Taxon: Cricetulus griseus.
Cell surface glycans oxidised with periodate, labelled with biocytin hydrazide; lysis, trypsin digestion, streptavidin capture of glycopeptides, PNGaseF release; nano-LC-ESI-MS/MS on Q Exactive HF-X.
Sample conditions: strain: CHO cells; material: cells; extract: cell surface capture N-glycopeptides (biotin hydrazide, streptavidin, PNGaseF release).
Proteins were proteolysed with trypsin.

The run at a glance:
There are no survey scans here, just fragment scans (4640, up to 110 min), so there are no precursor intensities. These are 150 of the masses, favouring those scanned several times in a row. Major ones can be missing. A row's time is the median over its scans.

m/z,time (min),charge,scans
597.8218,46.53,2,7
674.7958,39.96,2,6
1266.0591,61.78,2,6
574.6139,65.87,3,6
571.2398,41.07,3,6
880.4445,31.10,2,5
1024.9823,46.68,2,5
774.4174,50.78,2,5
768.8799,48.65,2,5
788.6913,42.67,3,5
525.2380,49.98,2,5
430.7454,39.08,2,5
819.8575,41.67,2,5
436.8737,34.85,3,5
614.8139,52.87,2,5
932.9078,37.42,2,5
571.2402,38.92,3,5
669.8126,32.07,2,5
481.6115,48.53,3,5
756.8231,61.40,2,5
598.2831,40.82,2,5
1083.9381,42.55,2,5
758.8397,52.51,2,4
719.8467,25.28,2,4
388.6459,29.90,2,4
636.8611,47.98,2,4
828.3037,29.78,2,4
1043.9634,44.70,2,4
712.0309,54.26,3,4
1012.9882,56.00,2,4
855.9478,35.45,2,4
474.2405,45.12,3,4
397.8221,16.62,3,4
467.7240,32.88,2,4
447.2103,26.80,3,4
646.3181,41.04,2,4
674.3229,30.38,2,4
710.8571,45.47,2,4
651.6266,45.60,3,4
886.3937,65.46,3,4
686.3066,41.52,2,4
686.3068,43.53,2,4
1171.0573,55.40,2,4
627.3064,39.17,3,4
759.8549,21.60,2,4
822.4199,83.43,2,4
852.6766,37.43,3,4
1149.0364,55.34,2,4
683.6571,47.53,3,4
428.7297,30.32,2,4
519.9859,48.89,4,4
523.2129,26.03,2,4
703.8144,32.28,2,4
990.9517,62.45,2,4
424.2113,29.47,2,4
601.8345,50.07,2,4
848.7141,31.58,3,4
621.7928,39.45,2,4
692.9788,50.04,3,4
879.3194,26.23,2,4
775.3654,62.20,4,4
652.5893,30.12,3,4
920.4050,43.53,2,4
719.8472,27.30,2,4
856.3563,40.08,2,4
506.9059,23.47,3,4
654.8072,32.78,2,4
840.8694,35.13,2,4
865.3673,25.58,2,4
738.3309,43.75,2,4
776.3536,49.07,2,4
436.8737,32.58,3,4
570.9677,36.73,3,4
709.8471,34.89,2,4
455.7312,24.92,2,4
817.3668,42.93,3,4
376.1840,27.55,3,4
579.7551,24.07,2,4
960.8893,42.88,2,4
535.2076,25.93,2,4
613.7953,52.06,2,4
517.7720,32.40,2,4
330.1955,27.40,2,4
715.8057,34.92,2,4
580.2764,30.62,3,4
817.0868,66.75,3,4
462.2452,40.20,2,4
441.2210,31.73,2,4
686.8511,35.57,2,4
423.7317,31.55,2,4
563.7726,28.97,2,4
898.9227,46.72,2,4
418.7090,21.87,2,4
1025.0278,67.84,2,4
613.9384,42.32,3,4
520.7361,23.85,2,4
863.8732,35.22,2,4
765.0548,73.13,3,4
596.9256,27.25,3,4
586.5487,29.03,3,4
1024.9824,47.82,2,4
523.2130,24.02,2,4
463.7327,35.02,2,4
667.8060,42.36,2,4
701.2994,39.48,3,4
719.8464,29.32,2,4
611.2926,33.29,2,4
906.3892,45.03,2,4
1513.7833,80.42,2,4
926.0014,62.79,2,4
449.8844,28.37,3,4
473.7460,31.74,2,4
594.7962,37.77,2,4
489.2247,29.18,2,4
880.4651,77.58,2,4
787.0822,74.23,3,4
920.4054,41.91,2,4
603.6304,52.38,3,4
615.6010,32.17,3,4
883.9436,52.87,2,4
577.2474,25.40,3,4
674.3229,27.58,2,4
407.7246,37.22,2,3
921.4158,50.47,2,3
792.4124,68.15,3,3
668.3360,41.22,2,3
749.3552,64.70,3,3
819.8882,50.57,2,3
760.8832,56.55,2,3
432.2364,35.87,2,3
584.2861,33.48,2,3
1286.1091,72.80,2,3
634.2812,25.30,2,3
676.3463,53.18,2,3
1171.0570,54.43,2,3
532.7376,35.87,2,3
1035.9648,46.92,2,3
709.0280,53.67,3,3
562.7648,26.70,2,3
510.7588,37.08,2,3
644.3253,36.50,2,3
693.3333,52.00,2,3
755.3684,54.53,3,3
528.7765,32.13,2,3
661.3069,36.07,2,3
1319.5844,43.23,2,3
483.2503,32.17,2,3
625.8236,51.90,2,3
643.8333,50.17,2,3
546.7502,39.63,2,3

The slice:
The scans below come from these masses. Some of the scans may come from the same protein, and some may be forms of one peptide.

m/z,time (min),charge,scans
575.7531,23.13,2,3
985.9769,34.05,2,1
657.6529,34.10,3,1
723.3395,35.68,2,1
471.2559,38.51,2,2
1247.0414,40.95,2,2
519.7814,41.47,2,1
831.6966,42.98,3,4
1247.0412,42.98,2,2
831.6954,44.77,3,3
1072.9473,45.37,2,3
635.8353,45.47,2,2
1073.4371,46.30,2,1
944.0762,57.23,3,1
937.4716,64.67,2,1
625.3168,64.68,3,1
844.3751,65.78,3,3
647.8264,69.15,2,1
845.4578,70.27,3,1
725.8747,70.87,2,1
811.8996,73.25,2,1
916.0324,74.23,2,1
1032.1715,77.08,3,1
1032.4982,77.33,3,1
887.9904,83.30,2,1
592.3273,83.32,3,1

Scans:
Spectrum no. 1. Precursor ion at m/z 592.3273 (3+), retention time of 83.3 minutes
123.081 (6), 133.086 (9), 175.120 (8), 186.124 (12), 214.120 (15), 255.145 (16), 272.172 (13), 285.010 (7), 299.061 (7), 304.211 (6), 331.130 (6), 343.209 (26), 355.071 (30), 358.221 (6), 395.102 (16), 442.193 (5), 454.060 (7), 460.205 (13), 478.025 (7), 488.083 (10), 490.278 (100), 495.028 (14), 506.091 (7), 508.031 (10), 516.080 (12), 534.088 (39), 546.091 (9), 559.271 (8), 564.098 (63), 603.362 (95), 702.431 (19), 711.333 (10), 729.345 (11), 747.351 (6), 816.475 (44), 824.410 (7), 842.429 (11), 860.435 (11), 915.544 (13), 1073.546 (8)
Likeliest peptide: VGSTN(deam)VSTLVNVLFAPR [highly likely, 95%]
Protein: Kin of IRRE-like protein 1 (Kirrel1, A0A9J7F5C7)
Annotated peaks: 490.278 y4 | 603.362 y5 | 816.475 y7 | 343.209 y3 | 702.431 y6 | 255.145 y2-17 | 214.120 internal VN | 272.172 y2 | 915.544 y8 | 460.205 b5 | 186.124 internal VN-28 | 842.429 b9-18 | 860.435 b9 | 729.345 b8-18 | 175.120 y1 | 1073.546 b11 | 559.271 b6 | 747.351 b8 | 442.193 b5-18

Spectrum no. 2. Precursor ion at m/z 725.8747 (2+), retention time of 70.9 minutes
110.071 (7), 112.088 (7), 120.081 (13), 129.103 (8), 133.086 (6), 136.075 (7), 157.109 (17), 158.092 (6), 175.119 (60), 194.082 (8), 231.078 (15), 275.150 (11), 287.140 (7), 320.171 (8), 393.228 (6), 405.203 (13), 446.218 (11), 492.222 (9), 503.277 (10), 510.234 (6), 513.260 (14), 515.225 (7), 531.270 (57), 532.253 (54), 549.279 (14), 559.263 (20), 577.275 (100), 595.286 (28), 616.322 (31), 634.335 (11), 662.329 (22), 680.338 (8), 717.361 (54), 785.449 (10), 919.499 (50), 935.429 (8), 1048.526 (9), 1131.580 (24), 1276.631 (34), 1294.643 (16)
Likeliest peptide: RYPDFQQLLN(deam)R [almost certain, 98%]
Protein: Disintegrin and metalloproteinase domain-containing protein 15 isoform X3 (Adam15, A0A9J7H8T3)
Annotated peaks: 175.119 y1 | 717.361 prec-17^2+ | 532.253 b4 | 919.499 y7 | 1276.631 b10 | 1131.580 y9 | 157.109 y1-18 | 1294.643 y10 | 120.081 immonium F | 1048.526 b8 | 935.429 b7 | 320.171 b2 | 112.088 immonium R-17 | 136.075 immonium Y | 515.225 b4-17 | 158.092 y1-17

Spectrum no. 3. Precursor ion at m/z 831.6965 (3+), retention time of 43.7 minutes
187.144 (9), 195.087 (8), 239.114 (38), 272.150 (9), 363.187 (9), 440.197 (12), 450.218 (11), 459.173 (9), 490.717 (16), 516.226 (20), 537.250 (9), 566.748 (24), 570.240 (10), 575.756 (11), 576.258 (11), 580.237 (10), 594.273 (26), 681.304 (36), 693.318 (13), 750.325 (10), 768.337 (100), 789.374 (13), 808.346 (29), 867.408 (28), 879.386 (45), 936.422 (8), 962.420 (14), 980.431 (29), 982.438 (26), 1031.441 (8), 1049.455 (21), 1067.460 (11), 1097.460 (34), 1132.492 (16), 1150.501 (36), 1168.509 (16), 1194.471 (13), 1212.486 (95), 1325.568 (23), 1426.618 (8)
Likeliest peptide: THPEDIN(deam)ATSTIDDDVSSGSSSEK [almost certain, 99%]
Protein: CD44 antigen (Cd44, A0A9J7JM23)
Annotated peaks: 768.337 y8 | 1212.486 y12 | 879.386 b8 | 239.114 b2 | 1150.501 b11-18 | 681.304 y7 | 1097.460 y11 | 808.346 b7 | 980.431 b9 | 867.408 y9 | 594.273 y6 | 982.438 y10 | 1325.568 y13 | 1049.455 b10-18 | 490.717 b9^2+ | 1168.509 b11 | 962.420 b9-18 | 693.318 b6 | 1194.471 y12-18 | 440.197 b8^2+ | 576.258 y6-18 | 575.756 b11-18^2+ | 450.218 y4 | 1067.460 b10 | 570.240 internal PEDIN(deam) | 750.325 y8-18 | 580.237 b5 | 537.250 y5 | 363.187 y3 | 459.173 internal IDDD | 1426.618 y14

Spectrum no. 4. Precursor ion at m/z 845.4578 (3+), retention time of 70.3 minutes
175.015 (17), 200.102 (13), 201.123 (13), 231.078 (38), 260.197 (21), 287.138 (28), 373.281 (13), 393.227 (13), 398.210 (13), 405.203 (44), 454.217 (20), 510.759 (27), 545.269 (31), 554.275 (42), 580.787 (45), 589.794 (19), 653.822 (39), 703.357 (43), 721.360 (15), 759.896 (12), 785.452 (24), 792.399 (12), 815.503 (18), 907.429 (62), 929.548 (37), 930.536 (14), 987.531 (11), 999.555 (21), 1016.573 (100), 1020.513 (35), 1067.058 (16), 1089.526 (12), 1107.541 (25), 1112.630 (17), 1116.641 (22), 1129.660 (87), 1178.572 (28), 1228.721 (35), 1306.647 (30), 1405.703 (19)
Likeliest peptide: RPGSPPEAN(deam)LSAQVLSNSNQLLLK [almost certain, 99%]
Protein: Kin of IRRE-like protein 1 (Kirrel1, A0A9J7F5C7)
Annotated peaks: 1016.573 y9 | 1129.660 y10 | 907.429 b9 | 580.787 b12-18^2+ | 703.357 b14^2+ | 554.275 b11^2+ | 653.822 b13^2+ | 929.548 y8 | 1020.513 b10 | 1228.721 y11 | 545.269 b11-18^2+ | 1306.647 b13 | 1178.572 b12 | 510.759 b10^2+ | 1107.541 b11 | 999.555 y9-17 | 260.197 y2 | 454.217 b9^2+ | 589.794 b12^2+ | 1405.703 b14 | 815.503 y7 | 1112.630 y10-17 | 721.360 b7 | 398.210 b4 | 201.123 internal LS | 200.102 internal AQ | 373.281 y3 | 1089.526 b11-18 | 759.896 b15^2+ | 792.399 b8

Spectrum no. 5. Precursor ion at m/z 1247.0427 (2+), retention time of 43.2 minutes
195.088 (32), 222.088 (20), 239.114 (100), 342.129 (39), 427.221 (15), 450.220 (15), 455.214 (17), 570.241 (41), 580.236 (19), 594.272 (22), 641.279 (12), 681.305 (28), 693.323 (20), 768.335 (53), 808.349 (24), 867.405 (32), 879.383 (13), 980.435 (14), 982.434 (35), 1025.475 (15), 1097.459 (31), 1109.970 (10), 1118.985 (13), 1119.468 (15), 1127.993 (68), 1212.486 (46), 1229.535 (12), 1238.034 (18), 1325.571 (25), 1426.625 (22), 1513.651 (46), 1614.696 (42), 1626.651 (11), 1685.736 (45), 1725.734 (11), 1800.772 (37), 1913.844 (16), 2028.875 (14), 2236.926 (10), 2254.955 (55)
The same neutral mass as scan 3, at another charge. Shared peaks include that scan's y7, y8, y9, y10, y11, y12, y13 and y14.
Likeliest peptide: THPEDIN(deam)ATSTIDDDVSSGSSSEK [almost certain, 99%]
Protein: CD44 antigen (Cd44, A0A9J7JM23)
Annotated peaks: 239.114 b2 | 1127.993 y22^2+ | 2254.955 y22 | 768.335 y8 | 1212.486 y12 | 1513.651 y15 | 1685.736 y17 | 1614.696 y16 | 570.241 internal PEDIN(deam) | 342.129 internal PED | 1800.772 y18 | 982.434 y10 | 867.405 y9 | 1097.459 y11 | 681.305 y7 | 1325.571 y13 | 808.349 b7 | 594.272 y6 | 1426.625 y14 | 693.323 b6 | 580.236 b5 | 1238.034 prec-18^2+ | 455.214 internal PEDI | 1913.844 y19 | 1119.468 y22-17^2+ | 450.220 y4 | 980.435 b9 | 2028.875 y20 | 1118.985 y22-18^2+ | 879.383 b8 | 641.279 internal PEDIN(deam)A | 1725.734 b16

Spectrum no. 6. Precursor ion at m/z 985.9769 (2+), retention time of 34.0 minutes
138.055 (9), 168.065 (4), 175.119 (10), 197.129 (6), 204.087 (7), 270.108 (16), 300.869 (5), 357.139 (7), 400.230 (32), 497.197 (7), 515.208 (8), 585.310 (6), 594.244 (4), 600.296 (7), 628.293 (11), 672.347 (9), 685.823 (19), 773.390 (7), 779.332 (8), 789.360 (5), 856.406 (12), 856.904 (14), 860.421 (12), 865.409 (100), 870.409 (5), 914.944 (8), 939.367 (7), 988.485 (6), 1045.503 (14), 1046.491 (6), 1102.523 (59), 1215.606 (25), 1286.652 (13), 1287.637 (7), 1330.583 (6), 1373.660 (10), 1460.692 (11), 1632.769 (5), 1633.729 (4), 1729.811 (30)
Likeliest peptide: AAVPGN(deam)SSALGGQSTSGQPQR [highly likely, 95%]
Protein: Metalloendopeptidase (Bmp1, A0A9J7J9B6)
Annotated peaks: 865.409 y18^2+ | 1102.523 y11 | 400.230 y3 | 1729.811 y18 | 1215.606 y12 | 270.108 internal PGN(deam) | 1045.503 y10 | 856.904 y18-18^2+ M+1 | 1286.652 y13 | 860.421 y8 | 856.406 y18-18^2+ | 175.119 y1 | 672.347 y6 | 515.208 internal PGN(deam)SSA | 914.944 y19^2+ | 773.390 y7 | 357.139 internal PGN(deam)S | 585.310 y5 | 197.129 internal VP | 988.485 y9 | 1632.769 y17

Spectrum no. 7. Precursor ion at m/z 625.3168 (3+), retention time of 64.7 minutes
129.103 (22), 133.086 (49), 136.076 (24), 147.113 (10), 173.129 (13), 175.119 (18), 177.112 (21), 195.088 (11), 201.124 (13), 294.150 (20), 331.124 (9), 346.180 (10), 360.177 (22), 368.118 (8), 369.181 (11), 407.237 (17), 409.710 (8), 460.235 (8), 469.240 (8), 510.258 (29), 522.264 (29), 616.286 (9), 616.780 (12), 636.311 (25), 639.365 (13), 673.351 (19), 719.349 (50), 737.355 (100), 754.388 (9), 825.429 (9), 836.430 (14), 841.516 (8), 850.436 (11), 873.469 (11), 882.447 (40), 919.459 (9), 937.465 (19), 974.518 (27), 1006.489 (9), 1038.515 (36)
Likeliest peptide: HGVLNN(deam)TVTSLSQDIM(ox)K [about even, 60%]; or HGVLN(deam)NTVTSLSQDIM(ox)K [less likely, 35%]
Positional isomers that this scan does not fully resolve.
Protein: IKBKB interacting protein (Ikbip, A0A8C2QIP6)
Annotated peaks (top candidate): 737.355 b7 | 719.349 b7-18 | 1038.515 y9 | 522.264 y4 | 974.518 y9-64 | 636.311 b6 | 360.177 b7-18^2+ | 129.103 y1-18 | 294.150 b3 | 673.351 y6-64 | 937.465 b9 | 407.237 b4 | 836.430 b8 | 173.129 internal TV-28 | 201.124 internal TV | 369.181 b7^2+ | 850.436 y7 | 873.469 y8-64 | 195.088 b2 | 147.113 y1 | 919.459 b9-18 | 1006.489 b10-18 | 331.124 internal NN(deam)T | 409.710 b8-18^2+ | 469.240 b9^2+ | 460.235 b9-18^2+

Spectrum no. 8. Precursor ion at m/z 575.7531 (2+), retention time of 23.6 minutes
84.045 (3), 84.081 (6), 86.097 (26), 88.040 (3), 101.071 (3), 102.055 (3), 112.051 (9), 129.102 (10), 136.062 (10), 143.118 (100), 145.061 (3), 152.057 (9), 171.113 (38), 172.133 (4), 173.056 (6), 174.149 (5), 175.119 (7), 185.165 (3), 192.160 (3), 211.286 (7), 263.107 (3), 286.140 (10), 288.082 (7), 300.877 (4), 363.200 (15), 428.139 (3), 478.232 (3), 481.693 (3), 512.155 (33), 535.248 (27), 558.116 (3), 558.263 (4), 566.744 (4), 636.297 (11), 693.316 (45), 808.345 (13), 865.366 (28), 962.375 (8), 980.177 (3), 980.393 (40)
Likeliest peptide: GLDGN(deam)GTGN(deam)STR [almost certain, 99%]
Protein: Protein FAM171A1 isoform X1 (Fam171a1, A0A9J7JHU3)
Annotated peaks: 143.118 a2 | 693.316 y7 | 980.393 y10 | 171.113 b2 | 865.366 y9 | 535.248 y5 | 86.097 immonium L/I | 363.200 y3 | 808.345 y8 | 636.297 y6 | 286.140 b3 | 962.375 y10-18 | 175.119 y1 | 288.082 internal DGN(deam) | 173.056 internal DG | 566.744 prec-18^2+ | 88.040 immonium D | 145.061 internal DG-28 | 481.693 y10-18^2+

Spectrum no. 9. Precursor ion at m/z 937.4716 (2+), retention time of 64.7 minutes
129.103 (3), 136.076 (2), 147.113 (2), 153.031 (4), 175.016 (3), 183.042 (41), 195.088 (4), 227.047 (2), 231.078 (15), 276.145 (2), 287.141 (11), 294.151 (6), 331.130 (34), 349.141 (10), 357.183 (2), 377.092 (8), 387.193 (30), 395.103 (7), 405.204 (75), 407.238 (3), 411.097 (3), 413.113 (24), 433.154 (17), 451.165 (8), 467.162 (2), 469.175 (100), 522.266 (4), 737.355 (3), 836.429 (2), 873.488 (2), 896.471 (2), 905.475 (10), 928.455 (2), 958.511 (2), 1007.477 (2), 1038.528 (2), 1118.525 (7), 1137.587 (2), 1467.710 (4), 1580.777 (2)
Likeliest peptide: HGVLN(deam)NTVTSLSQDIM(ox)K [about even, 50%]; or HGVLNN(deam)TVTSLSQDIM(ox)K [less likely, 35%]; or something else [less likely, 15%]
Positional isomers that this scan does not fully resolve.
Protein: IKBKB interacting protein (Ikbip, A0A8C2QIP6)
Annotated peaks (top candidate): 905.475 prec-64^2+ | 294.151 b3 | 195.088 b2 | 522.266 b5 | 1467.710 b14 | 407.238 b4 | 129.103 y1-18 | 737.355 b7 | 1137.587 b11 | 1038.528 y9 | 928.455 prec-18^2+ | 1580.777 b15 | 276.145 b3-18 | 836.429 b8 | 147.113 y1 | 1007.477 b10-17

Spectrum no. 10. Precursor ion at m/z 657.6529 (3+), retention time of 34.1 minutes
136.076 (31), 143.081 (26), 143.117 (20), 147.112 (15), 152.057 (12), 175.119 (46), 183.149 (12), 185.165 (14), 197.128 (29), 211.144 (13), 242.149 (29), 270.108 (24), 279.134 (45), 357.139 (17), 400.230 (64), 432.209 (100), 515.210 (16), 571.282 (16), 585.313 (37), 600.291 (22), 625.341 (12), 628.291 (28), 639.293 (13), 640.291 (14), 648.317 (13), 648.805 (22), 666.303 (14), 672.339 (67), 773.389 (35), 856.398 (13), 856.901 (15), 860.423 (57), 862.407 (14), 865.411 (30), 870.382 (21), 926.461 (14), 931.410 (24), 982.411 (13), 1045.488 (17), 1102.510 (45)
The same neutral mass as scan 6, at another charge and at about the same time. The peaks in common include that scan's y3, y5, y6, y7, y8, y10, y11 and y18^2+.
Likeliest peptide: AAVPGN(deam)SSALGGQSTSGQPQR [highly likely, 90%]
Protein: Metalloendopeptidase (Bmp1, A0A9J7J9B6)
Annotated peaks: 672.339 y6 | 400.230 y3 | 860.423 y8 | 175.119 y1 | 1102.510 y11 | 585.313 y5 | 773.389 y7 | 865.411 y18^2+ | 197.128 internal VP | 242.149 b3 | 143.081 b2 | 270.108 internal PGN(deam) | 357.139 internal PGN(deam)S | 1045.488 y10 | 515.210 internal PGN(deam)SSA | 856.901 y18-17^2+ | 926.461 b11 | 856.398 y18-18^2+

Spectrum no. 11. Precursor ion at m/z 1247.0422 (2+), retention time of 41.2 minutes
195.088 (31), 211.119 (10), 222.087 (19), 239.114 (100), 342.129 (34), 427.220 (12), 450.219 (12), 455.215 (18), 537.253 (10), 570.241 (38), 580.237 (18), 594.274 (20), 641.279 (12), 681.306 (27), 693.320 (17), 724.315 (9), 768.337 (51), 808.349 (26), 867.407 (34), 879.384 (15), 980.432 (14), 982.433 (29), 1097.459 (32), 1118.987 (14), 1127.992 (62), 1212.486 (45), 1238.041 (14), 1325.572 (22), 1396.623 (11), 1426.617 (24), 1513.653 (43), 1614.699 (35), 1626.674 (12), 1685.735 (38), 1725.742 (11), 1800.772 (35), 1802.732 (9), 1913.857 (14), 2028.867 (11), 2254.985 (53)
The same precursor as scan 5, but 2 min earlier. Recurring here: that scan's y15, y16, y17, y18, y19, y20, y22 and y22^2+.
Likeliest peptide: THPEDIN(deam)ATSTIDDDVSSGSSSEK [almost certain, 99%]
Protein: CD44 antigen (Cd44, A0A9J7JM23)
Annotated peaks: 239.114 b2 | 1127.992 y22^2+ | 2254.985 y22 | 768.337 y8 | 1212.486 y12 | 1513.653 y15 | 1685.735 y17 | 570.241 internal PEDIN(deam) | 1800.772 y18 | 1614.699 y16 | 342.129 internal PED | 867.407 y9 | 1097.459 y11 | 982.433 y10 | 681.306 y7 | 808.349 b7 | 1426.617 y14 | 1325.572 y13 | 594.274 y6 | 455.215 internal PEDI | 580.237 b5 | 693.320 b6 | 879.384 b8 | 1913.857 y19 | 1118.987 y22-18^2+ | 1238.041 prec-18^2+ | 980.432 b9 | 450.219 y4 | 1626.674 b15 | 641.279 internal PEDIN(deam)A | 2028.867 y20 | 1396.623 b13 | 1725.742 b16 | 211.119 a2 | 537.253 y5

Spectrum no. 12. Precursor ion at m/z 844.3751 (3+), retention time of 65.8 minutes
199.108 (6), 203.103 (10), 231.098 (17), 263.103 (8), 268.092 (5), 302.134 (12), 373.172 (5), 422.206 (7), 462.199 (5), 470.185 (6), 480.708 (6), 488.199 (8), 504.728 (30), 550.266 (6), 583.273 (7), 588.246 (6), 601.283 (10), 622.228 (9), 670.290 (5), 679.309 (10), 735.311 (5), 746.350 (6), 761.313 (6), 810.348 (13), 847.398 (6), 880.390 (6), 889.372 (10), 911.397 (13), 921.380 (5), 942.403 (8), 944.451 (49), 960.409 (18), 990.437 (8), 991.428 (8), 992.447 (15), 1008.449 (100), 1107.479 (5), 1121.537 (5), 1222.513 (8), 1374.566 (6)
Likeliest peptide: TEAADLC[+58.0055]QAFNSTLPTMEQM[+15.9949]QK [highly likely, 90%]
Protein: CD44 antigen (Cd44, A0A9J7JM23)
Annotated peaks: 1008.449 y8 | 944.451 y8-64 | 504.728 y8^2+ | 231.098 b2 | 911.397 y7 | 810.348 y6 | 302.134 b3 | 601.283 b6 | 203.103 a2 | 679.309 y5 | 1222.513 b11 | 488.199 b5 | 990.437 y8-18 | 991.428 y8-17 | 583.273 b6-18 | 422.206 y3 | 746.350 y6-64 | 550.266 y4 | 847.398 y7-64 | 470.185 b5-18 | 199.108 internal PT | 1121.537 y9 | 373.172 b4

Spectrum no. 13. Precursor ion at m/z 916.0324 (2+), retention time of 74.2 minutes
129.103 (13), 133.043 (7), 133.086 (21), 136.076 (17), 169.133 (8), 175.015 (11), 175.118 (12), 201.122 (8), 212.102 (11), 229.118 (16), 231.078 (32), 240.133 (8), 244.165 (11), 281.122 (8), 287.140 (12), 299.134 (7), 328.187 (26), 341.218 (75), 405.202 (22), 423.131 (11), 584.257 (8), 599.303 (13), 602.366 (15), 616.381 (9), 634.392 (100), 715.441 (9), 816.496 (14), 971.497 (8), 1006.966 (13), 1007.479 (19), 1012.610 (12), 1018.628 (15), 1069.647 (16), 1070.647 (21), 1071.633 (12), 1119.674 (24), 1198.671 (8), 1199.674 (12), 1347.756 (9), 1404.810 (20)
Likeliest peptide: IDVVGN(deam)ITTGLIPPVPPK [almost certain, 98%]
Protein: Solute carrier family 26 member 6-like protein (H671_4g13293, A0A061I4F6)
Annotated peaks: 634.392 y6 | 341.218 y3 | 328.187 b3 | 1119.674 y11 | 1404.810 y14 | 229.118 b2 | 1018.628 y10 | 129.103 y1-18 | 599.303 b6 | 244.165 y2 | 201.122 a2 | 971.497 b10

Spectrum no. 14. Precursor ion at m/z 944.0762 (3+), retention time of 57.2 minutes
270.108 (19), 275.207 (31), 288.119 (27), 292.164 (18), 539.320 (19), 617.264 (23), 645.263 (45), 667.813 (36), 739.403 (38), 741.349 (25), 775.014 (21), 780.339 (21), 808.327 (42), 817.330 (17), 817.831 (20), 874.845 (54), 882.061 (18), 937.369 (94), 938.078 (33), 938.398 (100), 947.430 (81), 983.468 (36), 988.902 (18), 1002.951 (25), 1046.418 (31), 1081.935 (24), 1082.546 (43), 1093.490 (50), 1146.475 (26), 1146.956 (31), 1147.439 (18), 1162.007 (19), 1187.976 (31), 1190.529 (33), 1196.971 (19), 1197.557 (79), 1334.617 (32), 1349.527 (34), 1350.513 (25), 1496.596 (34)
Likeliest peptide: N(deam)ATYGHYEPGEEFHDVEDAETYKK [almost certain, 98%]
Protein: Reticulocalbin-3 (A0A8C2LGE9)
Annotated peaks: 938.398 prec-17^3+ | 937.369 b8 | 947.430 y16^2+ | 1197.557 y10 | 874.845 b15^2+ | 1093.490 y18^2+ | 645.263 b6 | 1082.546 y9 | 808.327 b7 | 739.403 y6 | 983.468 y8 | 667.813 y11^2+ | 1496.596 b13 | 1349.527 b12 | 938.078 prec-18^3+ | 1190.529 y20^2+ | 1334.617 y11 | 275.207 y2 | 1046.418 b18^2+ | 1187.976 b21-18^2+ | 288.119 b3 | 1002.951 y17-18^2+ | 741.349 y12^2+ | 1081.935 b19^2+ | 617.264 a6 | 817.831 b14^2+ M+1 | 539.320 y4 | 1162.007 y19^2+ | 1196.971 b21^2+ | 270.108 b3-18 | 292.164 internal YK | 988.902 b17^2+ | 817.330 b14^2+

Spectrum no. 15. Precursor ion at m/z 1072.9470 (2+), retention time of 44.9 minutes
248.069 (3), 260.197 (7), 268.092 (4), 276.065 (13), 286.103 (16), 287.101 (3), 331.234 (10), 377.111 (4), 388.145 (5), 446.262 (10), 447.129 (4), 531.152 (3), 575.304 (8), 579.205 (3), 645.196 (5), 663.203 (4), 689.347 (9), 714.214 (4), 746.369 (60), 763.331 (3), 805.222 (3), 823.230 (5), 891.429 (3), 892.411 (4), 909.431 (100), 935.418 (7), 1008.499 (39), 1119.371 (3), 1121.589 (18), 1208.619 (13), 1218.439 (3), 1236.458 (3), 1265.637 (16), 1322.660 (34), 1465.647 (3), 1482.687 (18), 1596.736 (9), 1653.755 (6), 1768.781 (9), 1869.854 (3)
Likeliest peptide: NC[+58.0055]TNGNC[+58.0055]GGSLVYGNEDALK [highly likely, 90%]
Protein: Epithelial membrane protein 1 (Emp1, G3HLA5)
Annotated peaks: 909.431 y8 | 746.369 y7 | 1008.499 y9 | 1322.660 y13 | 1121.589 y10 | 1265.637 y12 | 276.065 b2 | 1208.619 y11 | 331.234 y3 | 446.262 y4 | 689.347 y6 | 1768.781 y17 | 575.304 y5 | 260.197 y2 | 935.418 y18^2+ | 823.230 b7 | 645.196 b6-17 | 377.111 b3 | 892.411 y8-17 | 447.129 internal NGNC[+58.0055] | 248.069 a2 | 1236.458 b12 | 805.222 b7-18 | 891.429 y8-18 | 531.152 b5-17

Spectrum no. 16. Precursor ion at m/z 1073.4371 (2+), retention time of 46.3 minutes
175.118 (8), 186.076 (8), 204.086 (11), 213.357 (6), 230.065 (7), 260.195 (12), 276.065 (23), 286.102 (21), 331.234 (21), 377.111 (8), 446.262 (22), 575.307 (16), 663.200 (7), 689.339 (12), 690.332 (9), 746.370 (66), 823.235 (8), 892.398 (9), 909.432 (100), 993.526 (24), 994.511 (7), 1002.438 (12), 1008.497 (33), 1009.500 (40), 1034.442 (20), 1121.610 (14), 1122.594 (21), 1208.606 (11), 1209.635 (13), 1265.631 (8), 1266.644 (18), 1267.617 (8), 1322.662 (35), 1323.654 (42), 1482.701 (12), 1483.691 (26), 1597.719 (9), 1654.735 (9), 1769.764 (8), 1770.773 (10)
Against scan 15, this peptide measures about 0.98 Da heavier. Shared peaks include scan 15's y5, y6, y7, y8, y9, y11, y12 and y13. Moved by the same mass: that scan's y17 to 1769.764.
Likeliest peptide: NC[+58.0055]TN[+0.9840]GNC[+58.0055]GGSLVYGNEDALK [highly likely, 90%]
Protein: Epithelial membrane protein 1 (Emp1, G3HLA5)
Annotated peaks: 909.432 y8 | 746.370 y7 | 1009.500 y9 M+1 | 1322.662 y13 | 1008.497 y9 | 1483.691 y14 | 276.065 b2 | 446.262 y4 | 331.234 y3 | 575.307 y5 | 260.195 y2 | 689.339 y6 | 1208.606 y11 | 1770.773 y17 M+1 | 1654.735 y16 | 1597.719 y15 | 892.398 y8-17 | 1265.631 y12 | 377.111 b3 | 1769.764 y17 | 663.200 b6

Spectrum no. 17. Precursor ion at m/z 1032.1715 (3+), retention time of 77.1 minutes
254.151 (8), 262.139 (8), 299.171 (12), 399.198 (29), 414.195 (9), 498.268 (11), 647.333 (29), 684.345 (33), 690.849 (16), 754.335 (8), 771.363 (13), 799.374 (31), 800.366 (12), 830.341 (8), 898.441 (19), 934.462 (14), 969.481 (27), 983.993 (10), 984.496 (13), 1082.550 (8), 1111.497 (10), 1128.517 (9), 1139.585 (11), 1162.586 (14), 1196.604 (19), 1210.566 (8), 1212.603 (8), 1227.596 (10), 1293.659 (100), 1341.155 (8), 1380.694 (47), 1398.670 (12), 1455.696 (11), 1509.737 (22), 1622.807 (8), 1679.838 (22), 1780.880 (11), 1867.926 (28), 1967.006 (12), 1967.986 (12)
Likeliest peptide: ANLN(deam)GSNVEEVVSTGLESPGGLAVDWVHDK [almost certain, 98%]
Protein: Low-density lipoprotein receptor-related protein 4 (Lrp4, A0A8C2MRA0)
Annotated peaks: 1293.659 y12 | 1380.694 y13 | 684.345 y5 | 799.374 y6 | 647.333 y12^2+ | 399.198 y3 | 1867.926 y18 | 969.481 y8 | 1509.737 y14 | 1679.838 y16 | 1196.604 y11 | 898.441 y7 | 690.849 y13^2+ | 934.462 y18^2+ | 984.496 y19^2+ M+1 | 771.363 b8 | 299.171 b3 | 1398.670 y27^2+ | 1780.880 y17 | 498.268 y4 | 1139.585 y10 | 1111.497 b11-17 | 983.993 y19^2+ | 1227.596 b12 | 1128.517 b11 | 414.195 b4 | 1210.566 b12-17 | 754.335 b8-17 | 1622.807 y15 | 262.139 y2 | 1341.155 y26^2+

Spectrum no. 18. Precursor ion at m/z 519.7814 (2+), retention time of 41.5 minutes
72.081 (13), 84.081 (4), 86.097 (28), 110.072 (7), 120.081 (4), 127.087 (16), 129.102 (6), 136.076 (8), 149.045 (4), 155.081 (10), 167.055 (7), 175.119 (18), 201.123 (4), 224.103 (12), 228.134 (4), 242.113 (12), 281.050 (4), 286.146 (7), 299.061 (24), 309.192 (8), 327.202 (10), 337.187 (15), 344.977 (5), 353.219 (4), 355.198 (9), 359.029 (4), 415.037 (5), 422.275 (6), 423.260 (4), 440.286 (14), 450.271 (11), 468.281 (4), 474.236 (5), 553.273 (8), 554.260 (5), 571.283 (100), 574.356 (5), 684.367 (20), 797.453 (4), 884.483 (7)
Likeliest peptide: GPSLLPPSN(deam)R [highly likely, 95%]
Protein: Gag-Pol polyprotein (LOC113833979, A0A9J7K0E1)
Annotated peaks: 571.283 y5 | 86.097 immonium L/I | 684.367 y6 | 175.119 y1 | 127.087 a2 | 337.187 b4-18 | 440.286 a5 | 242.113 b3 | 224.103 b3-18 | 450.271 b5-18 | 155.081 b2 | 327.202 a4 | 355.198 b4 | 553.273 y5-18 | 286.146 y5^2+ | 884.483 y8 | 554.260 y5-17 | 474.236 y4 | 797.453 y7 | 468.281 b5 | 201.123 internal SL

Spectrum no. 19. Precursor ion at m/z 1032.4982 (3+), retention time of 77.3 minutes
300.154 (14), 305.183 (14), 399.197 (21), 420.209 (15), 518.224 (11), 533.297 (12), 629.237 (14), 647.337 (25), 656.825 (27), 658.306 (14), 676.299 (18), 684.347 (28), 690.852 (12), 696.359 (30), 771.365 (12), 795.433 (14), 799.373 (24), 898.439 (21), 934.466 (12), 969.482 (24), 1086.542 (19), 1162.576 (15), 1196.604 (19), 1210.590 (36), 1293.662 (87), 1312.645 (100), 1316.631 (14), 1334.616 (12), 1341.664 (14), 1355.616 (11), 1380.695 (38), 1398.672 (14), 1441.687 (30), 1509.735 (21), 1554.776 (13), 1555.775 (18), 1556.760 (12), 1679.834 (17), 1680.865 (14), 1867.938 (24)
Compared with scan 17, the neutral mass is about 0.98 Da heavier. The peaks in common include that scan's y12^2+, y13, y13^2+, y14, y16, y18, y18^2+ and y27^2+. Moved by the same mass: that scan's b3 to 300.154.
Likeliest peptide: AN(deam)LN(deam)GSNVEEVVSTGLESPGGLAVDWVHDK [more likely than not, 65%]; or AN(deam)LNGSN(deam)VEEVVSTGLESPGGLAVDWVHDK [less likely, 10%]; or ANLN(deam)GSNVEEVVSTGLESPGGLAVDWVHDK with an M+1 precursor [less likely, 10%]; or something else [less likely, 15%]
Protein: Low-density lipoprotein receptor-related protein 4 (Lrp4, A0A8C2MRA0)
Annotated peaks (top candidate): 1312.645 y25^2+ | 1293.662 y12 | 1380.695 y13 | 684.347 y5 | 647.337 y12^2+ | 799.373 y6 | 969.482 y8 | 1867.938 y18 | 399.197 y3 | 898.439 y7 | 1509.735 y14 | 1196.604 y11 | 1679.834 y16 | 1162.576 y22^2+ | 300.154 b3 | 1398.672 y27^2+ | 934.466 y18^2+ | 690.852 y13^2+

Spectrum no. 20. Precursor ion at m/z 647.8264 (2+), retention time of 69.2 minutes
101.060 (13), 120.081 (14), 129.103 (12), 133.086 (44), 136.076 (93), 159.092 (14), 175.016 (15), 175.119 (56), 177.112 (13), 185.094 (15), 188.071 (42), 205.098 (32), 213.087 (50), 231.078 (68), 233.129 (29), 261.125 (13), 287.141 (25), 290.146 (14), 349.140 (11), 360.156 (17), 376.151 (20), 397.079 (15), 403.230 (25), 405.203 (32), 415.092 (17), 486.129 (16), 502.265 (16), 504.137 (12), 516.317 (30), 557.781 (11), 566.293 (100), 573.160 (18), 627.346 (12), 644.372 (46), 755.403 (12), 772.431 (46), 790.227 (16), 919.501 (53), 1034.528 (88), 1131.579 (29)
Compared with scan 2, this peptide measures about 156.10 Da lighter. The peaks in common include scan 2's y1, y7 and y9. Shifted by that mass: scan 2's b4 to 376.151 (b3 here).
Likeliest peptide: YPDFQQLLN(deam)R [almost certain, 99%]
Protein: Disintegrin and metalloproteinase domain-containing protein 15 isoform X3 (Adam15, A0A9J7H8T3)
Annotated peaks: 566.293 y9^2+ | 136.076 immonium Y | 1034.528 y8 | 175.119 y1 | 919.501 y7 | 213.087 internal PD | 772.431 y6 | 644.372 y5 | 516.317 y4 | 233.129 a2 | 1131.579 y9 | 403.230 y3 | 376.151 b3 | 360.156 internal PDF | 185.094 internal PD-28 | 290.146 y2 | 120.081 immonium F | 261.125 b2 | 627.346 y5-17 | 755.403 y6-17 | 557.781 y9-17^2+

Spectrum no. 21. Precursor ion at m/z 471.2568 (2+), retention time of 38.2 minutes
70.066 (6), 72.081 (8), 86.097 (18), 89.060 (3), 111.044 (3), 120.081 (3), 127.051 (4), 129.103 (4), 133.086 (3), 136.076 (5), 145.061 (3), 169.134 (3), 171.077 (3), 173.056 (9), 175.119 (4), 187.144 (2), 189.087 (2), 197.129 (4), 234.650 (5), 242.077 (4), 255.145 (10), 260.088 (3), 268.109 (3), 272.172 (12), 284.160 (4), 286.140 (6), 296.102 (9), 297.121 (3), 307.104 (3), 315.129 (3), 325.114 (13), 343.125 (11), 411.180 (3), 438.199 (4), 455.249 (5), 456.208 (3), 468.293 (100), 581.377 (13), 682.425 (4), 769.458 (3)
Likeliest peptide: GN(deam)STLPVPR [almost certain, 98%]
Protein: Lysosomal cobalamin transport escort protein LMBD1 (Lmbrd1, A0A061IPK3)
Annotated peaks: 468.293 y4 | 86.097 immonium L/I | 581.377 y5 | 272.172 y2 | 343.125 b4-18 | 255.145 y2-17 | 173.056 b2 | 72.081 immonium V | 70.066 immonium P | 234.650 y4^2+ | 175.119 y1 | 682.425 y6 | 197.129 internal PV | 242.077 b3-18 | 456.208 b5-18 | 769.458 y7 | 171.077 internal ST-18 | 145.061 a2 | 260.088 b3 | 169.134 internal PV-28 | 189.087 internal ST

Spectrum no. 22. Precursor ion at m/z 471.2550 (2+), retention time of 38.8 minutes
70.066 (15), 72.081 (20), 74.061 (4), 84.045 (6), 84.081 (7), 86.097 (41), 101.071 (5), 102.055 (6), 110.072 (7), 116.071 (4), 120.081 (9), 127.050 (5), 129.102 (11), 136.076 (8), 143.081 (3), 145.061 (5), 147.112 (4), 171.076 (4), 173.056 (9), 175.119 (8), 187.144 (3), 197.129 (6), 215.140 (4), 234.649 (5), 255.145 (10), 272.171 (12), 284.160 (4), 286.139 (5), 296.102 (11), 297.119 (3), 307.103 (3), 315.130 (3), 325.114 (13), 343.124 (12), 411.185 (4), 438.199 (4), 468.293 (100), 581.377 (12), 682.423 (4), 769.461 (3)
The same precursor as scan 21. Recurring here: that scan's b2, y1, y2, y4, y4^2+, y5, y6 and y7.
Likeliest peptide: GN(deam)STLPVPR [almost certain, 99%]
Protein: Lysosomal cobalamin transport escort protein LMBD1 (Lmbrd1, A0A061IPK3)
Annotated peaks: 468.293 y4 | 86.097 immonium L/I | 72.081 immonium V | 70.066 immonium P | 343.124 b4-18 | 272.171 y2 | 581.377 y5 | 255.145 y2-17 | 173.056 b2 | 175.119 y1 | 197.129 internal PV | 234.649 y4^2+ | 145.061 a2 | 682.423 y6 | 74.061 immonium T | 215.140 internal TL | 187.144 internal TL-28 | 769.461 y7

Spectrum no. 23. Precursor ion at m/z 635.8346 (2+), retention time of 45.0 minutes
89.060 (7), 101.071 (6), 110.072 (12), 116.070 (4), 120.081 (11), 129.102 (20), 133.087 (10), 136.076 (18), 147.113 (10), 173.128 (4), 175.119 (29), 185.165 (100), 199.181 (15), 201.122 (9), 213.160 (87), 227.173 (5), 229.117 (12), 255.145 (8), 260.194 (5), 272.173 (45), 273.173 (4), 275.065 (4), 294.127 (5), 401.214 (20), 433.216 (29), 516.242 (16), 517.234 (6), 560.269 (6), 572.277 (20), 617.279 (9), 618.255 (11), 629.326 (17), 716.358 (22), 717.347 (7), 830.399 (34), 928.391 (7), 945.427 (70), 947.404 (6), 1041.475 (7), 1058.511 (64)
Likeliest peptide: VLIN(deam)NSLDEPR [almost certain, 98%]
Protein: Low-density lipoprotein receptor-related protein 4 (Lrp4, A0A8C2MRA0)
Annotated peaks: 185.165 a2 | 213.160 b2 | 945.427 y8 | 1058.511 y9 | 272.173 y2 | 830.399 y7 | 175.119 y1 | 716.358 y6 | 401.214 y3 | 629.326 y5 | 516.242 y4 | 229.117 internal IN(deam) | 201.122 internal SL | 255.145 y2-17 | 173.128 internal SL-28

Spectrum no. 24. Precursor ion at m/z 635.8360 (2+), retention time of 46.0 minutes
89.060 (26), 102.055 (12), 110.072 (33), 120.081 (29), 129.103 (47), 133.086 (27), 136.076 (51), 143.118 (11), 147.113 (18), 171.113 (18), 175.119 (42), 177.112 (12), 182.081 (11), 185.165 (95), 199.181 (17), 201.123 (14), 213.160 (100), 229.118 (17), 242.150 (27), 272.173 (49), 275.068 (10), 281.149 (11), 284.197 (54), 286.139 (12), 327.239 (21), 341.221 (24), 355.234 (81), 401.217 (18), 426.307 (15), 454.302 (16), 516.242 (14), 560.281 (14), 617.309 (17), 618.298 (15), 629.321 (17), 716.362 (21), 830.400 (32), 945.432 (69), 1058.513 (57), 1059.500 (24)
The same precursor as scan 23. The peaks in common include that scan's y2, y3, y4, y5, y6, y7, y8 and y9.
Likeliest peptide: VLIN(deam)NSLDEPR [almost certain, 98%]
Protein: Low-density lipoprotein receptor-related protein 4 (Lrp4, A0A8C2MRA0)
Annotated peaks: 213.160 b2 | 185.165 a2 | 945.432 y8 | 1058.513 y9 | 272.173 y2 | 175.119 y1 | 830.400 y7 | 716.362 y6 | 401.217 y3 | 629.321 y5 | 229.118 internal IN(deam) | 201.123 internal SL | 516.242 y4 | 102.055 immonium E

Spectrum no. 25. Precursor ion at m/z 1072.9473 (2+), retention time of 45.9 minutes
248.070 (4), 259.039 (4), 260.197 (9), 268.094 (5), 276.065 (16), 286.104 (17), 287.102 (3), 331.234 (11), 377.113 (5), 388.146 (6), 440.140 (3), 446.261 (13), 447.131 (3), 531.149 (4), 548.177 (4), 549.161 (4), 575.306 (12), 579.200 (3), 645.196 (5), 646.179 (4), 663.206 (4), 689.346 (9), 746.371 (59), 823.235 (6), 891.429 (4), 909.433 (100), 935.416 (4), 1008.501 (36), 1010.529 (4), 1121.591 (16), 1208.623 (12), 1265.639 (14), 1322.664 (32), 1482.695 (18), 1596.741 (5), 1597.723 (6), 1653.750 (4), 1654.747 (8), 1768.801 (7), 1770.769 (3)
The same precursor as scan 15. The peaks in common include that scan's y8, y9, y10, y11, y12, y13, y17 and y18^2+.
Likeliest peptide: NC[+58.0055]TNGNC[+58.0055]GGSLVYGNEDALK [highly likely, 90%]
Protein: Epithelial membrane protein 1 (Emp1, G3HLA5)
Annotated peaks: 909.433 y8 | 746.371 y7 | 1008.501 y9 | 1322.664 y13 | 276.065 b2 | 1121.591 y10 | 1265.639 y12 | 446.261 y4 | 575.306 y5 | 1208.623 y11 | 331.234 y3 | 260.197 y2 | 689.346 y6 | 1654.747 y16 | 1768.801 y17 | 823.235 b7 | 1597.723 y15 | 377.113 b3 | 645.196 b6-17 | 891.429 y8-18 | 548.177 b5 | 935.416 y18^2+ | 248.070 a2 | 531.149 b5-17 | 259.039 b2-17 | 447.131 internal NGNC[+58.0055]

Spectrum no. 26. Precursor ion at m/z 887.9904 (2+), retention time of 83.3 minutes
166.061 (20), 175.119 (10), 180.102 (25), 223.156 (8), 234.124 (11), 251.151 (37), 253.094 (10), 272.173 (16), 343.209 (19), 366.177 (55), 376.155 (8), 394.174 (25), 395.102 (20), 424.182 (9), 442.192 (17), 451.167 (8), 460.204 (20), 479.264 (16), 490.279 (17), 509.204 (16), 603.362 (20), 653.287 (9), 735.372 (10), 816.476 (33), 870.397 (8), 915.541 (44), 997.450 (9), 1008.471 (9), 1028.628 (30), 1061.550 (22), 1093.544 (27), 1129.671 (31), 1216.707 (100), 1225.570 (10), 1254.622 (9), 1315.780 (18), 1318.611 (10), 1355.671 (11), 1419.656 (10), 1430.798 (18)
The same neutral mass as scan 1, at another charge and at about the same time. Recurring here: that scan's b5, y1, y2, y3, y4, y5, y7 and y8.
Likeliest peptide: VGSTN(deam)VSTLVNVLFAPR [almost certain, 99%]
Protein: Kin of IRRE-like protein 1 (Kirrel1, A0A9J7F5C7)
Annotated peaks: 1216.707 y11 | 915.541 y8 | 816.476 y7 | 1129.671 y10 | 1028.628 y9 | 603.362 y5 | 460.204 b5 | 343.209 y3 | 1430.798 y13 | 1315.780 y12 | 442.192 b5-18 | 490.279 y4 | 272.173 y2 | 175.119 y1

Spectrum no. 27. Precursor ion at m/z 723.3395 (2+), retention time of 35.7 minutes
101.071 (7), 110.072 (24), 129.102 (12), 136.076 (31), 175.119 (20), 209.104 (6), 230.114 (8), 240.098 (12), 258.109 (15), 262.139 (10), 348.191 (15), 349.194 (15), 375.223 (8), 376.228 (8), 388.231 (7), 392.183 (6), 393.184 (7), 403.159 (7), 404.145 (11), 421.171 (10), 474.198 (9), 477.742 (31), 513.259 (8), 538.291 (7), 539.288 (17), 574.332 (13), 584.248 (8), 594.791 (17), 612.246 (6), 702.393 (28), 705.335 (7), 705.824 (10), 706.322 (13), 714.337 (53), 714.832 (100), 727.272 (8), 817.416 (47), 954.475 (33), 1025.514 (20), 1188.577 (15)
Likeliest peptide: QEYAHNQSVDVR [highly likely, 85%]; or something else [less likely, 15%]
Protein: Gag-Pol polyprotein (LOC113833979, A0A9J7K0E1)
Annotated peaks: 714.832 prec-17^2+ | 714.337 prec-18^2+ | 817.416 y7 | 954.475 y8 | 477.742 y8^2+ | 136.076 immonium Y | 110.072 immonium H | 1025.514 y9 | 175.119 y1 | 594.791 y10^2+ | 1188.577 y10 | 258.109 b2 | 240.098 b2-18 | 404.145 b3-17 | 421.171 b3 | 474.198 b4-18 | 230.114 a2 | 513.259 y9^2+ | 101.071 a1 | 403.159 b3-18 | 612.246 b5-17 | 209.104 internal AH

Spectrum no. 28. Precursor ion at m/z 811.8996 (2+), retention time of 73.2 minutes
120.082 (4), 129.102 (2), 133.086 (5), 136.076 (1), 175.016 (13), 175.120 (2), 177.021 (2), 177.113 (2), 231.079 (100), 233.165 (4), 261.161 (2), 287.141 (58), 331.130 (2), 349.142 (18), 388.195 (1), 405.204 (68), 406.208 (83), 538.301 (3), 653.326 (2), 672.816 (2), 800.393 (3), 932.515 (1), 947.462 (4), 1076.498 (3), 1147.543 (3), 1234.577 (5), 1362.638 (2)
Likeliest peptide: FLQSAEFFN(deam)YTVR [highly likely, 90%]
Protein: procollagen-lysine 5-dioxygenase (A0A8C2MCH2)
Annotated peaks: 1234.577 y10 | 233.165 a2 | 120.082 immonium F | 947.462 y7 | 1076.498 y8 | 800.393 y6 | 1147.543 y9 | 538.301 y4 | 1362.638 y11 | 653.326 y5 | 261.161 b2 | 672.816 y11-18^2+ | 175.120 y1 | 136.076 immonium Y

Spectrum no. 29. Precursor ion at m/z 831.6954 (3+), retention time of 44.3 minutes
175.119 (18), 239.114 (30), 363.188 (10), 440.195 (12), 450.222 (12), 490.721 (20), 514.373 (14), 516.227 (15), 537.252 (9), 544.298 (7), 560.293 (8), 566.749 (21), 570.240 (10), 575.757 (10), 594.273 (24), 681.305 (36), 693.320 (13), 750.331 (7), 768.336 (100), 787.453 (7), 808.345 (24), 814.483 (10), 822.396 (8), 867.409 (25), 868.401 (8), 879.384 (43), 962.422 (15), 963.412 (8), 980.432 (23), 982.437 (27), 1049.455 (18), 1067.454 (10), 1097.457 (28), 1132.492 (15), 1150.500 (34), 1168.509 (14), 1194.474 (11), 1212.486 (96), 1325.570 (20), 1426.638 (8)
Same precursor as scan 3. The peaks in common include scan 3's y6, y7, y8, y9, y10, y11, y12 and y13.
Likeliest peptide: THPEDIN(deam)ATSTIDDDVSSGSSSEK [almost certain, 98%]
Protein: CD44 antigen (Cd44, A0A9J7JM23)
Annotated peaks: 768.336 y8 | 1212.486 y12 | 879.384 b8 | 681.305 y7 | 1150.500 b11-18 | 239.114 b2 | 1097.457 y11 | 982.437 y10 | 867.409 y9 | 808.345 b7 | 594.273 y6 | 980.432 b9 | 490.721 b9^2+ | 1325.570 y13 | 1049.455 b10-18 | 962.422 b9-18 | 1168.509 b11 | 693.320 b6 | 440.195 b8^2+ | 450.222 y4 | 1194.474 y12-18 | 363.188 y3 | 1067.454 b10 | 570.240 internal PEDIN(deam) | 575.757 b11-18^2+ | 537.252 y5 | 963.412 b9-17 | 750.331 y8-18

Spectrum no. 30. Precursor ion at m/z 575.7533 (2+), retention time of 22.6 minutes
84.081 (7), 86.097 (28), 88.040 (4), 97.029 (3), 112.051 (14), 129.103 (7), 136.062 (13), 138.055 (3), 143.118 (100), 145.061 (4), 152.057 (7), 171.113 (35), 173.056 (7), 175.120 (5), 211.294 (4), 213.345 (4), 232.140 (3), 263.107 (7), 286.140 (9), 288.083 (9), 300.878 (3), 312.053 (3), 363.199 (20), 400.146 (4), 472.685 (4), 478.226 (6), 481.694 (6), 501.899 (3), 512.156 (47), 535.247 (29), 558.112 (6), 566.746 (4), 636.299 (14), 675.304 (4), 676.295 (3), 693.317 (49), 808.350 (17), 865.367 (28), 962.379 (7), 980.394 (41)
The same precursor as scan 8. The peaks in common include scan 8's y1, y3, y5, y6, y7, y8, y9 and y10.
Likeliest peptide: GLDGN(deam)GTGN(deam)STR [almost certain, 99%]
Protein: Protein FAM171A1 isoform X1 (Fam171a1, A0A9J7JHU3)
Annotated peaks: 143.118 a2 | 693.317 y7 | 980.394 y10 | 171.113 b2 | 535.247 y5 | 865.367 y9 | 86.097 immonium L/I | 363.199 y3 | 808.350 y8 | 636.299 y6 | 288.083 internal DGN(deam) | 286.140 b3 | 173.056 internal DG | 962.379 y10-18 | 481.694 y10-18^2+ | 478.226 y4 | 175.120 y1 | 675.304 y7-18 | 145.061 internal DG-28 | 566.746 prec-18^2+ | 88.040 immonium D | 676.295 y7-17

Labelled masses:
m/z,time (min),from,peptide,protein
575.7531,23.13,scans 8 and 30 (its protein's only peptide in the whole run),GLDGN(deam)GTGN(deam)STR,Fam171a1 (rests on one peptide)
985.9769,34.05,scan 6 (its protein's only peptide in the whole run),AAVPGN(deam)SSALGGQSTSGQPQR,Bmp1 (rests on one peptide)
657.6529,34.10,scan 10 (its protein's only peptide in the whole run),AAVPGN(deam)SSALGGQSTSGQPQR,Bmp1 (rests on one peptide)
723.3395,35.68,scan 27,QEYAHNQSVDVR,Gag-Pol polyprotein (A0A9J7K0E1)
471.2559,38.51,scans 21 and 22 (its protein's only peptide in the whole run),GN(deam)STLPVPR,Lmbrd1 (rests on one peptide)
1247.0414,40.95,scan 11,THPEDIN(deam)ATSTIDDDVSSGSSSEK,Cd44
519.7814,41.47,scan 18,GPSLLPPSN(deam)R,Gag-Pol polyprotein (A0A9J7K0E1)
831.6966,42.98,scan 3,THPEDIN(deam)ATSTIDDDVSSGSSSEK,Cd44
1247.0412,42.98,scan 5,THPEDIN(deam)ATSTIDDDVSSGSSSEK,Cd44
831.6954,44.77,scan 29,THPEDIN(deam)ATSTIDDDVSSGSSSEK,Cd44
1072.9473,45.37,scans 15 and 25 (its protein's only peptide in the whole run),NC[+58.0055]TNGNC[+58.0055]GGSLVYGNEDALK,Emp1 (rests on one peptide)
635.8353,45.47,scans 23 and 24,VLIN(deam)NSLDEPR,Lrp4
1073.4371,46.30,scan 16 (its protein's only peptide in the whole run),NC[+58.0055]TN[+0.9840]GNC[+58.0055]GGSLVYGNEDALK,Emp1 (rests on one peptide)
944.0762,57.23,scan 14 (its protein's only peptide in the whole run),N(deam)ATYGHYEPGEEFHDVEDAETYKK,Reticulocalbin-3 (A0A8C2LGE9) (rests on one peptide)
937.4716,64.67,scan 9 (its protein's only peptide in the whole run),HGVLN(deam)NTVTSLSQDIM(ox)K (site uncertain),Ikbip (rests on one peptide)
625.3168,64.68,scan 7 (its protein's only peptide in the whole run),HGVLNN(deam)TVTSLSQDIM(ox)K (site uncertain),Ikbip (rests on one peptide)
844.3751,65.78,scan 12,TEAADLC[+58.0055]QAFNSTLPTMEQM[+15.9949]QK,Cd44
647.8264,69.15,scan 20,YPDFQQLLN(deam)R,Adam15
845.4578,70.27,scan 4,RPGSPPEAN(deam)LSAQVLSNSNQLLLK,Kirrel1
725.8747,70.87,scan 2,RYPDFQQLLN(deam)R,Adam15
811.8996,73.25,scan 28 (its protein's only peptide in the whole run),FLQSAEFFN(deam)YTVR,procollagen-lysine 5-dioxygenase (A0A8C2MCH2) (rests on one peptide)
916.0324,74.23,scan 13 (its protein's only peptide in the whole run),IDVVGN(deam)ITTGLIPPVPPK,Solute carrier family 26 member 6-like protein (A0A061I4F6) (rests on one peptide)
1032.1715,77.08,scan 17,ANLN(deam)GSNVEEVVSTGLESPGGLAVDWVHDK,Lrp4
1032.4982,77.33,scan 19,AN(deam)LN(deam)GSNVEEVVSTGLESPGGLAVDWVHDK (modification uncertain),Lrp4
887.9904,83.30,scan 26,VGSTN(deam)VSTLVNVLFAPR,Kirrel1
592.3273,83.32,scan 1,VGSTN(deam)VSTLVNVLFAPR,Kirrel1

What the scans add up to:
- Scans 1, 4 and 26: 2 peptides of Kin of IRRE-like protein 1 (Kirrel1, A0A9J7F5C7). These scans cover residues 325-341 and 384-407 of its 805 residues.
- Scans 2 and 20: 2 peptides of Disintegrin and metalloproteinase domain-containing protein 15 isoform X3 (Adam15, A0A9J7H8T3). These scans cover residues 229-239 of its 885 residues.
- Scans 3, 5, 11, 12 and 29: 2 peptides of CD44 antigen (Cd44, A0A9J7JM23). These scans cover residues 49-70 and 165-188 of its 773 residues.
- Scans 17, 19, 23 and 24: 2 peptides of Low-density lipoprotein receptor-related protein 4 (Lrp4, A0A8C2MRA0). These scans cover residues 495-524 and 1464-1474 of its 1905 residues.
- Scans 18 and 27: 2 peptides of Gag-Pol polyprotein (LOC113833979, A0A9J7K0E1). These scans cover residues 245-256 and 330-339 of its 2108 residues.